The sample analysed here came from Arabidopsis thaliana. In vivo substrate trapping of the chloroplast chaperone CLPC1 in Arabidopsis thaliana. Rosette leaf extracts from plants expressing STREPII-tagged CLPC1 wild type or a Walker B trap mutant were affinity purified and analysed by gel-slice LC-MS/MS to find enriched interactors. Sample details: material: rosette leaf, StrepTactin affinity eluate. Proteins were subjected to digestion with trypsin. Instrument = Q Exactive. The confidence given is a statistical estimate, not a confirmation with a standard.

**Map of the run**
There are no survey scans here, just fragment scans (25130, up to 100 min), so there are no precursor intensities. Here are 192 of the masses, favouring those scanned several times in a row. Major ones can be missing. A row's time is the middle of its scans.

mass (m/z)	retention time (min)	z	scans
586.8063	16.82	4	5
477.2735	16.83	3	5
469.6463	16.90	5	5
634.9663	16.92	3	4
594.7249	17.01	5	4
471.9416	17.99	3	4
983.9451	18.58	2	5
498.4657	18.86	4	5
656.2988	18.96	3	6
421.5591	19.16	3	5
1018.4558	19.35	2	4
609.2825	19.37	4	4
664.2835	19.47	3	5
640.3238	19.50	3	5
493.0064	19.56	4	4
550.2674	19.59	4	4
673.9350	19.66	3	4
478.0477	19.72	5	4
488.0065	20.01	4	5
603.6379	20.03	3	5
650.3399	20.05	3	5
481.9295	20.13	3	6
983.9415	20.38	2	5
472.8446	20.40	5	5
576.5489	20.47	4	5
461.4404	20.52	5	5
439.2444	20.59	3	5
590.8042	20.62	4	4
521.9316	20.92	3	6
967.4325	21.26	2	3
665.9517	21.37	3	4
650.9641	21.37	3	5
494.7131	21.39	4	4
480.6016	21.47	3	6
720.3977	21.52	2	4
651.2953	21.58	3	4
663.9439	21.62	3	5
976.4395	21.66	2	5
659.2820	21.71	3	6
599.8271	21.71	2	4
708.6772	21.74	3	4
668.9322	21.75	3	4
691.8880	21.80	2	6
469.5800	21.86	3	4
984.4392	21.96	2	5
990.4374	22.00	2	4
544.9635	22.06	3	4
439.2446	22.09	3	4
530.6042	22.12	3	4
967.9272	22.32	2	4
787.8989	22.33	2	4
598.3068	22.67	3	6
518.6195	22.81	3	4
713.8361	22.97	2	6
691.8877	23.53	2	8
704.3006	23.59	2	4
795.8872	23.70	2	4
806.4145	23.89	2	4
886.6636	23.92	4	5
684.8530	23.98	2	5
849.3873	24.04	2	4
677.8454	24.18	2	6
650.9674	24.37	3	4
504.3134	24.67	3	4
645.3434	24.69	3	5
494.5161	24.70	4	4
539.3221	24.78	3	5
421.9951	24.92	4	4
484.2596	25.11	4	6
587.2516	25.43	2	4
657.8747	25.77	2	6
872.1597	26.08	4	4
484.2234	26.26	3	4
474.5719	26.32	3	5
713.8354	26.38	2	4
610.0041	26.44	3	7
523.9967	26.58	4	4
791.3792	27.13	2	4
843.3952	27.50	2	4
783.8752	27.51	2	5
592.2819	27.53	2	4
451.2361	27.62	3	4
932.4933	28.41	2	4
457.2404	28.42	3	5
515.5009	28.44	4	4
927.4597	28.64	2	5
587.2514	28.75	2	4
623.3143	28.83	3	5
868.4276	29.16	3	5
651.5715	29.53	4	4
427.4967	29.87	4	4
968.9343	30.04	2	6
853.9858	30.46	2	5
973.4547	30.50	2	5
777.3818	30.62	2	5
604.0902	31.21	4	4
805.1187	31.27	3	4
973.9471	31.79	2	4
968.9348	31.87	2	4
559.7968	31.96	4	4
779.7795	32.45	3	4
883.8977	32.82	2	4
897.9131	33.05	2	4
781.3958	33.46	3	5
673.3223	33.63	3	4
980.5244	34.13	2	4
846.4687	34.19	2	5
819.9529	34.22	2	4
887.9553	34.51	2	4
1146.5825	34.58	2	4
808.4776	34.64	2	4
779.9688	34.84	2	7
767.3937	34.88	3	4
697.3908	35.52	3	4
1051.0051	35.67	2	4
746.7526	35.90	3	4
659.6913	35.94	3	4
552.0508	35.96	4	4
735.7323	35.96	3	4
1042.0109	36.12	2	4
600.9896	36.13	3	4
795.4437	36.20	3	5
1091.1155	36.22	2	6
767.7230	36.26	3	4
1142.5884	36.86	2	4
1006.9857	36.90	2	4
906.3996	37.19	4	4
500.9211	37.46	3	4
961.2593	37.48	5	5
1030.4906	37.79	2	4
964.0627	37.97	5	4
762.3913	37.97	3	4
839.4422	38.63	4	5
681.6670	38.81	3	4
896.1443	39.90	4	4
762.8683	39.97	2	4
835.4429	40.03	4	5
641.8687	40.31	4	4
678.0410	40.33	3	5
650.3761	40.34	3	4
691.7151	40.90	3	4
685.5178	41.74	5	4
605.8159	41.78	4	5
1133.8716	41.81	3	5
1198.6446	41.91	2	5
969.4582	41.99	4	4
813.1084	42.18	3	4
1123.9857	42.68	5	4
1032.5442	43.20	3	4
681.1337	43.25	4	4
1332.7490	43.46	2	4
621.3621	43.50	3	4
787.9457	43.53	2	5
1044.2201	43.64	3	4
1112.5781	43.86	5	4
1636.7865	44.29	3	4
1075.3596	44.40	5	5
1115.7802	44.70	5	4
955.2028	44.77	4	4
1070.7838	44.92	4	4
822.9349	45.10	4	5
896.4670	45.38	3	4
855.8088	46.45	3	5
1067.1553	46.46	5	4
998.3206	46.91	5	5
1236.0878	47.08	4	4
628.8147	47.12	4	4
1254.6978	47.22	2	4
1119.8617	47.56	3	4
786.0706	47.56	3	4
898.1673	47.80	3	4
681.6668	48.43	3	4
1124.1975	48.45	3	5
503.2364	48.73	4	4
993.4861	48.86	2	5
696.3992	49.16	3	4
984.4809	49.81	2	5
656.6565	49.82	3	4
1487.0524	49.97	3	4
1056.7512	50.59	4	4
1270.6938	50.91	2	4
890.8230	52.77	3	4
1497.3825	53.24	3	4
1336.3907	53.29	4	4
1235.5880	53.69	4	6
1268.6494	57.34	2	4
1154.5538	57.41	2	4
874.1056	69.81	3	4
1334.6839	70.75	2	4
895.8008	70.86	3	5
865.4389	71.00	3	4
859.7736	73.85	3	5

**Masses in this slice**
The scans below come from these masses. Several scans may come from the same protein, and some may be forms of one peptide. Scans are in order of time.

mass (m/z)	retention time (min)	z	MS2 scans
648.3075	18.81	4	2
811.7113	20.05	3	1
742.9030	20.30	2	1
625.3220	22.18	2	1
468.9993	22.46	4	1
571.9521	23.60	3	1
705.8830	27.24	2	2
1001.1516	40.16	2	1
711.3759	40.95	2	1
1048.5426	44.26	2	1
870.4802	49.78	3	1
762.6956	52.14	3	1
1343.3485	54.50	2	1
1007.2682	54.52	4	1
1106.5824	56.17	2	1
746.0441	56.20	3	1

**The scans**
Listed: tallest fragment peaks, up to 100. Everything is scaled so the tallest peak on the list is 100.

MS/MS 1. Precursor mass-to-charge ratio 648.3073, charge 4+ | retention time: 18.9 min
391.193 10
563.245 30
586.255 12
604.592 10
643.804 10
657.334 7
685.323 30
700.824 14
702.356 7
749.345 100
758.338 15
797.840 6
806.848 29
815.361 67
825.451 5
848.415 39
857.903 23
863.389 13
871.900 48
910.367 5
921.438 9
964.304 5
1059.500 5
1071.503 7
Labelled peaks: 391.193: y3 | 563.245: y5 | 749.345: y7 | 848.415: y8 | 586.255: b5 | 685.323: b6 | 1071.503: b9 | 643.804: b12²⁺ | 700.824: b13²⁺ | 758.338: b14²⁺ | 815.361: b16²⁺ | 871.900: b17²⁺ | 921.438: b18²⁺ | 806.848: b16-NH3²⁺ | 863.389: b17-NH3²⁺ | 657.334: a6
Assignment: RGDEQVKEESGANN[+0.9840]GGLVVSGDESR
Certainty: good
Protein: DNA gyrase subunit A, chloroplastic/mitochondrial (GYRA, Q9CAF6)

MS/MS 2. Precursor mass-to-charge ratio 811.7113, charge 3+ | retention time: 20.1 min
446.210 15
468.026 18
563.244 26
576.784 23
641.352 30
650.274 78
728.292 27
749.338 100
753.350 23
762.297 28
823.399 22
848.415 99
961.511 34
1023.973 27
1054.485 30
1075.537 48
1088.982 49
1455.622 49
Relative to scan 1, the neutral mass is about 157.09 Da lighter. The peaks in common include scan 1's y5, y7 and y8.
Labelled peaks: 563.244: y5 | 650.274: y6 | 749.338: y7 | 848.415: y8 | 961.511: y9 | 1075.537: y11 | 1455.622: b15-NH3 | 728.292: b15-NH3²⁺
Assignment: GDEQVKEESGANNGGLVVSGDESR
Certainty: good
Protein: DNA gyrase subunit A, chloroplastic/mitochondrial (GYRA, Q9CAF6)

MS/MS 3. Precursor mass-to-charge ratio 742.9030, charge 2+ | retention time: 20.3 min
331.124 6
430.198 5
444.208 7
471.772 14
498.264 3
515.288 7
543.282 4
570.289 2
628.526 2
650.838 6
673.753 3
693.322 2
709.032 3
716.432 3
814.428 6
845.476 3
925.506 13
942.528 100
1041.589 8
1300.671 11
Labelled peaks: 942.528: y9 | 471.772: y9²⁺ | 1041.589: y10 | 444.208: b4 | 543.282: b5 | 925.506: y9-NH3 | 515.288: a5 | 331.124: internal NSE | 430.198: internal NSEV
Assignment: INSEVVNISLPDGK
Certainty: tentative
Protein: Wall-associated receptor kinase-like 6 (WAKL6, Q8GXQ3), if the peptide is right

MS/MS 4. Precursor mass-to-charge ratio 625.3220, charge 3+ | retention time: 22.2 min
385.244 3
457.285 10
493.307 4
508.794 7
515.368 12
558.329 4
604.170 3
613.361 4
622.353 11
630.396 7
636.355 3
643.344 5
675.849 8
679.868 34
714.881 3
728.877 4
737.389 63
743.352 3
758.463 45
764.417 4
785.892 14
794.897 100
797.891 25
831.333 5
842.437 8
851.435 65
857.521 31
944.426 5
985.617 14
Labelled peaks: 515.368: y4 | 630.396: y5 | 758.463: y7 | 857.521: y8 | 985.617: y9 | 493.307: y9²⁺ | 622.353: y11²⁺ | 679.868: y12²⁺ | 737.389: y13²⁺ | 794.897: y14²⁺ | 851.435: y15²⁺ | 613.361: y5-NH3 | 728.877: y13-NH3²⁺ | 785.892: y14-H2O²⁺ | 842.437: y15-H2O²⁺
Assignment: ATLDN[+0.9840]DEEKVGADIVKR
Certainty: firm
Protein: Chaperonin 60 subunit beta 1, chloroplastic (CPN60B1, P21240)

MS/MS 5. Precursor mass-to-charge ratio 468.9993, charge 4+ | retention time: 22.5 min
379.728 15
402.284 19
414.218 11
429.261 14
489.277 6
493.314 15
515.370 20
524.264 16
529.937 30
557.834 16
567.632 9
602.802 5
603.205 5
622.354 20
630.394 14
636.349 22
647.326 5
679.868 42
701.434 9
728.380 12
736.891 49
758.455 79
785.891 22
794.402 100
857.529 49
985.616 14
Relative to scan 4, this peptide measures about 0.98 Da lighter. The peaks in common include that scan's y4, y5, y7, y8, y9, y9²⁺, y11²⁺ and y12²⁺. Shifted by that mass, divided by the ion's charge: that scan's y13²⁺ to 736.891, y14²⁺ to 794.402.
Labelled peaks: 402.284: y3 | 515.370: y4 | 630.394: y5 | 701.434: y6 | 758.455: y7 | 379.728: y7²⁺ | 857.529: y8 | 429.261: y8²⁺ | 985.616: y9 | 493.314: y9²⁺ | 557.834: y10²⁺ | 622.354: y11²⁺ | 679.868: y12²⁺ | 736.891: y13²⁺ | 794.402: y14²⁺ | 529.937: y14³⁺ | 567.632: y15³⁺ | 785.891: b15²⁺ | 728.380: y13-NH3²⁺
Assignment: ATLDNDEEKVGADIVKR
Certainty: firm
Protein: Chaperonin 60 subunit beta 1, chloroplastic (CPN60B1, P21240)

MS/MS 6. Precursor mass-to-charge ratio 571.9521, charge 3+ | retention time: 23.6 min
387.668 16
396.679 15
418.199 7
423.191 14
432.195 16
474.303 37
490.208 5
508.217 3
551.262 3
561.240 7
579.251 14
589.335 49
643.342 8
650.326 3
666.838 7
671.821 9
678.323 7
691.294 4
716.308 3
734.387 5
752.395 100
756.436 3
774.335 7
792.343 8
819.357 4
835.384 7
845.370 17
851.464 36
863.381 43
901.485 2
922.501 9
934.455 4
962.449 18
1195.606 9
Labelled peaks: 474.303: y4 | 589.335: y5 | 752.395: y6 | 851.464: y7 | 922.501: y8 | 1195.606: y11 | 666.838: y12²⁺ | 691.294: b6 | 792.343: b7 | 396.679: b7²⁺ | 863.381: b8 | 432.195: b8²⁺ | 962.449: b9 | 734.387: y6-H2O | 774.335: b7-H2O | 387.668: b7-H2O²⁺ | 845.370: b8-H2O | 423.191: b8-H2O²⁺ | 835.384: a8 | 934.455: a9 | 508.217: internal PHGDT | 579.251: internal PHGDTA
Assignment: FHPHGDTAVYDSLVR
Certainty: firm
Protein: DNA gyrase subunit A, chloroplastic/mitochondrial (GYRA, Q9CAF6)

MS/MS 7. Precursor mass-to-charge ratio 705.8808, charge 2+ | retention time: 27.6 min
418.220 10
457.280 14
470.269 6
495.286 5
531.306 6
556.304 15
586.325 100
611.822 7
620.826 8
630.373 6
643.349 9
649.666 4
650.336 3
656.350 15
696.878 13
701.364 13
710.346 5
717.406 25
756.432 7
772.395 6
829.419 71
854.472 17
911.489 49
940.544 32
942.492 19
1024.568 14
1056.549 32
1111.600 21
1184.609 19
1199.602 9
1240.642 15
Labelled peaks: 418.220: y3 | 531.306: y4 | 630.373: y5 | 717.406: y6 | 854.472: y7 | 911.489: y8 | 1024.568: y9 | 1111.600: y10 | 556.304: y10²⁺ | 1240.642: y11 | 620.826: y11²⁺ | 656.350: y12²⁺ | 611.822: y11-H2O²⁺ | 696.878: precursor-H2O²⁺
Assignment: VAESLGHSVLGWR
Certainty: firm
Protein: Glutamate synthase 1 [NADH], chloroplastic (GLT1, Q9LV03)

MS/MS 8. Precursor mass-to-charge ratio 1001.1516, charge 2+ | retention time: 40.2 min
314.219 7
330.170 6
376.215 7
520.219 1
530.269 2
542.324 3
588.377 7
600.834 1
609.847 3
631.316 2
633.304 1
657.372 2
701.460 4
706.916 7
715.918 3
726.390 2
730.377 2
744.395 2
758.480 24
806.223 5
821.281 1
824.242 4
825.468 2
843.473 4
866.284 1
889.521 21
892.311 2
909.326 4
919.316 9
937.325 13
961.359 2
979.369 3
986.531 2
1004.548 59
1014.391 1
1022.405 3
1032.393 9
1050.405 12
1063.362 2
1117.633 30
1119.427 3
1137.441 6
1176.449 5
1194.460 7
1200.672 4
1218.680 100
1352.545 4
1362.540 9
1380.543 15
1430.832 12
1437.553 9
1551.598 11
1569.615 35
Labelled peaks: no assignments
Assignment: no peptide assigned

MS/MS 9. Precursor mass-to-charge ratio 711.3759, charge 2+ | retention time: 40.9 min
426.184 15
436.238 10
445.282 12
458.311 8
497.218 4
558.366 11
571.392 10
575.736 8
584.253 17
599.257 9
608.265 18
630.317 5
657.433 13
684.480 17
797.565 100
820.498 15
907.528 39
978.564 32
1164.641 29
Labelled peaks: 445.282: y4 | 558.366: y5 | 657.433: y6 | 820.498: y7 | 907.528: y8 | 978.564: y9 | 1164.641: y10 | 426.184: b3-H2O | 497.218: b4-H2O | 584.253: b5-H2O
Assignment: EQWASYVLNAIK
Certainty: firm
Protein: Protein translocase subunit SECA1, chloroplastic (SECA1, Q9SYI0)

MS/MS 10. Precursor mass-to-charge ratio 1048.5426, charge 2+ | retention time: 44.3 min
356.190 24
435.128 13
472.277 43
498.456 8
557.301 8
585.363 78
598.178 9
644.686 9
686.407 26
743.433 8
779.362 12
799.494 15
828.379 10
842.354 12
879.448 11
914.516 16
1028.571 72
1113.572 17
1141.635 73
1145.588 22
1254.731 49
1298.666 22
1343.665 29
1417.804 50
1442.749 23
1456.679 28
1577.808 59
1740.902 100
Labelled peaks: 585.363: y5 | 686.407: y6 | 799.494: y7 | 914.516: y8 | 1028.571: y9 | 1141.635: y10 | 1254.731: y11 | 1417.804: y12 | 1577.808: y13 | 1740.902: y14 | 356.190: b3 | 842.354: b6
Assignment: VQQYC[+57.0215]YLLNDLTPDLLK
Certainty: firm
Protein: Protein translocase subunit SECA1, chloroplastic (SECA1, Q9SYI0)

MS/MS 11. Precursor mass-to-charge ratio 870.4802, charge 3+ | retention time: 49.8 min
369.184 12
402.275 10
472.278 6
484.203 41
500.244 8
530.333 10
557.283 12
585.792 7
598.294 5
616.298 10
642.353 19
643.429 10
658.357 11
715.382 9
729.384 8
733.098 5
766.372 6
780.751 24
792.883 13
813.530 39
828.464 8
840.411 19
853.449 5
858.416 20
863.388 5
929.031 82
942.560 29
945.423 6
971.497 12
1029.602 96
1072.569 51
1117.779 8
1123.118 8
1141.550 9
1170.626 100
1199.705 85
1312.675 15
Labelled peaks: 402.275: y4 | 530.333: y5 | 643.429: y6 | 813.530: y8 | 942.560: y9 | 1029.602: y10 | 1199.705: y12 | 929.031: y18²⁺ | 1072.569: y21²⁺ | 1170.626: y23²⁺ | 484.203: internal PVGDD | 658.357: internal PGKDFL
Assignment: LGVPVGDDPGKDFLGISEGLLQAIAK
Certainty: good
Protein: hypothetical protein (AT9943_LOCUS17149, A0A7G2F241)

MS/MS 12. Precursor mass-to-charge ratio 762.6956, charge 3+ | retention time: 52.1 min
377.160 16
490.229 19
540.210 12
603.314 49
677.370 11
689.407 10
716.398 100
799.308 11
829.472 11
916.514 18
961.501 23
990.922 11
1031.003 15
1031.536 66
Labelled peaks: 490.229: y4 | 603.314: y5 | 716.398: y6 | 829.472: y7 | 916.514: y8 | 1031.536: y9 | 540.210: b4 | 799.308: b6
Assignment: DFNYC[+57.0215]VIDEVDSILIDEAR
Certainty: good
Protein: Protein translocase subunit SECA1, chloroplastic (SECA1, Q9SYI0)

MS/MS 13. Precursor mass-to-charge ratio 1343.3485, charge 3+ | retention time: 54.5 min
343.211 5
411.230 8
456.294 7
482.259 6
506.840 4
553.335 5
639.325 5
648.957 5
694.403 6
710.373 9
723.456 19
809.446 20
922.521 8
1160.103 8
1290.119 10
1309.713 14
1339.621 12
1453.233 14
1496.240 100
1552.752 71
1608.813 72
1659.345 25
Labelled peaks: 343.211: y3 | 456.294: y4 | 723.456: y7 | 1309.713: y12 | 1160.103: y21²⁺ | 1659.345: y30²⁺ | 639.325: b6 | 710.373: b7 | 809.446: b8 | 922.521: b9 | 482.259: internal PLAEA
Assignment: LDPLAEAVLLSDLDQDTVDFVAN[+0.9840]FDNSQKEPAVLPAR via the M+1 peak
Certainty: tentative
Alternatives: LDPLAEAVLLSDLDQDTVDFVANFDNSQKEPAVLPAR via the M+2 peak [speculative]; LDPLAEAVLLSDLDQ[+0.9840]DTVDFVANFDNSQKEPAVLPAR via the M+1 peak [speculative]
Protein: DNA gyrase subunit A, chloroplastic/mitochondrial (GYRA, Q9CAF6)

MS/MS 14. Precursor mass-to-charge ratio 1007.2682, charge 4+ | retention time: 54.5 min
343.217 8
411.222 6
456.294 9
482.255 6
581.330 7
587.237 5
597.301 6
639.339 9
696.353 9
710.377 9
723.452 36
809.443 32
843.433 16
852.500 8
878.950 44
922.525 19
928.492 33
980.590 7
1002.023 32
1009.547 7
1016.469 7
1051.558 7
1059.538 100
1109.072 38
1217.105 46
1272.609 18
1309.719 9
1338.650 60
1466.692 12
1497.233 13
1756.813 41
Labelled peaks: 456.294: y4 | 723.452: y7 | 852.500: y8 | 980.590: y9 | 1309.719: y12 | 843.433: y15²⁺ | 878.950: y16²⁺ | 928.492: y17²⁺ | 1002.023: y18²⁺ | 1059.538: y19²⁺ | 1109.072: y20²⁺ | 1217.105: y22²⁺ | 1338.650: y24²⁺ | 639.339: b6 | 710.377: b7 | 809.443: b8 | 922.525: b9 | 411.222: internal PLAE | 581.330: internal PLAEAV
Assignment: LDPLAEAVLLSDLDQDTVDFVANFDNSQKEPAVLPAR
Certainty: good
Protein: DNA gyrase subunit A, chloroplastic/mitochondrial (GYRA, Q9CAF6)

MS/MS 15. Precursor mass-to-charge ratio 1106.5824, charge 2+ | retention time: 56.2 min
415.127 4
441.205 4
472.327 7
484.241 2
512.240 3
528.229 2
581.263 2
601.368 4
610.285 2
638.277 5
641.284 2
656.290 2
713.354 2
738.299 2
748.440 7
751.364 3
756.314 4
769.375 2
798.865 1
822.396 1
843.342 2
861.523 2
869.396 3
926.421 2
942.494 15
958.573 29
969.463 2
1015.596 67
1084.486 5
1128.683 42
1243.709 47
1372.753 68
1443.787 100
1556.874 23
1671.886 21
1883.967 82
Labelled peaks: 472.327: y4 | 601.368: y5 | 748.440: y6 | 861.523: y7 | 958.573: y8 | 1015.596: y9 | 1128.683: y10 | 1243.709: y11 | 1372.753: y12 | 1443.787: y13 | 1556.874: y14 | 1671.886: y15 | 1883.967: y17 | 942.494: y17²⁺ | 656.290: b7 | 769.375: b8 | 969.463: b10 | 1084.486: b11 | 638.277: b7-H2O | 751.364: b8-H2O | 822.396: b9-H2O | 512.240: internal PDDLA | 641.284: internal PDDLAE
Assignment: AGLSPDDLAEDLGPLFEAIIR
Certainty: firm
Protein: Putative elongation factor TypA-like SVR3, chloroplastic (SVR3, F4K410)

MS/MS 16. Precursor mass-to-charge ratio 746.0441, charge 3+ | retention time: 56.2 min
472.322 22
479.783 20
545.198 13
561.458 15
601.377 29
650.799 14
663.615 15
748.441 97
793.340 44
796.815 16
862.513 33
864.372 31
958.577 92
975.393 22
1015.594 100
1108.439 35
Labelled peaks: 472.322: y4 | 601.377: y5 | 748.441: y6 | 958.577: y8 | 479.783: y8²⁺ | 1015.594: y9 | 793.340: b8 | 864.372: b9 | 1108.439: b11 | 975.393: b10-H2O
Assignment: AGLSPDDLAEDLGPLFEAIIR with an aluminium ion in place of three protons (+23.958 Da); the site is not settled
Certainty: tentative
Protein: Putative elongation factor TypA-like SVR3, chloroplastic (SVR3, F4K410), if the peptide is right

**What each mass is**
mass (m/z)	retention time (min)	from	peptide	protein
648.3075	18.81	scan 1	RGDEQVKEESGANN[+0.9840]GGLVVSGDESR	GYRA
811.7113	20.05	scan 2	GDEQVKEESGANNGGLVVSGDESR	GYRA
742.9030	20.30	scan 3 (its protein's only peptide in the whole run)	INSEVVNISLPDGK (uncertain)	WAKL6, if the peptide is right (rests on one peptide)
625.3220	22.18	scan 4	ATLDN[+0.9840]DEEKVGADIVKR	CPN60B1
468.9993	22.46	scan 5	ATLDNDEEKVGADIVKR	CPN60B1
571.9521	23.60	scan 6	FHPHGDTAVYDSLVR	GYRA
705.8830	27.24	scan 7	VAESLGHSVLGWR	GLT1
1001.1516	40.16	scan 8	no label	-
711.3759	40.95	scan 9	EQWASYVLNAIK	SECA1
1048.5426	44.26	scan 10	VQQYC[+57.0215]YLLNDLTPDLLK	SECA1
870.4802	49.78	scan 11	LGVPVGDDPGKDFLGISEGLLQAIAK	hypothetical protein (A0A7G2F241)
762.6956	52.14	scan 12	DFNYC[+57.0215]VIDEVDSILIDEAR	SECA1
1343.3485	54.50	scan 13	LDPLAEAVLLSDLDQDTVDFVAN[+0.9840]FDNSQKEPAVLPAR via the M+1 peak (uncertain)	GYRA
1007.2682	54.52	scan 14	LDPLAEAVLLSDLDQDTVDFVANFDNSQKEPAVLPAR	GYRA
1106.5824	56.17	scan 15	AGLSPDDLAEDLGPLFEAIIR	SVR3
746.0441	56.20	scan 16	AGLSPDDLAEDLGPLFEAIIR with an aluminium ion in place of three protons (+23.958 Da); the site is not settled (only a guess)	SVR3, if the peptide is right

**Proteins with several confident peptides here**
- Scans 1, 2, 6, 13 and 14: 4 peptides of DNA gyrase subunit A, chloroplastic/mitochondrial (GYRA, Q9CAF6). These scans cover residues 76-100, 170-184 and 220-256 of its 950 residues.
- Scans 9, 10 and 12: 3 peptides of Protein translocase subunit SECA1, chloroplastic (SECA1, Q9SYI0). These scans cover residues 276-294, 359-370 and 856-872 of its 1022 residues.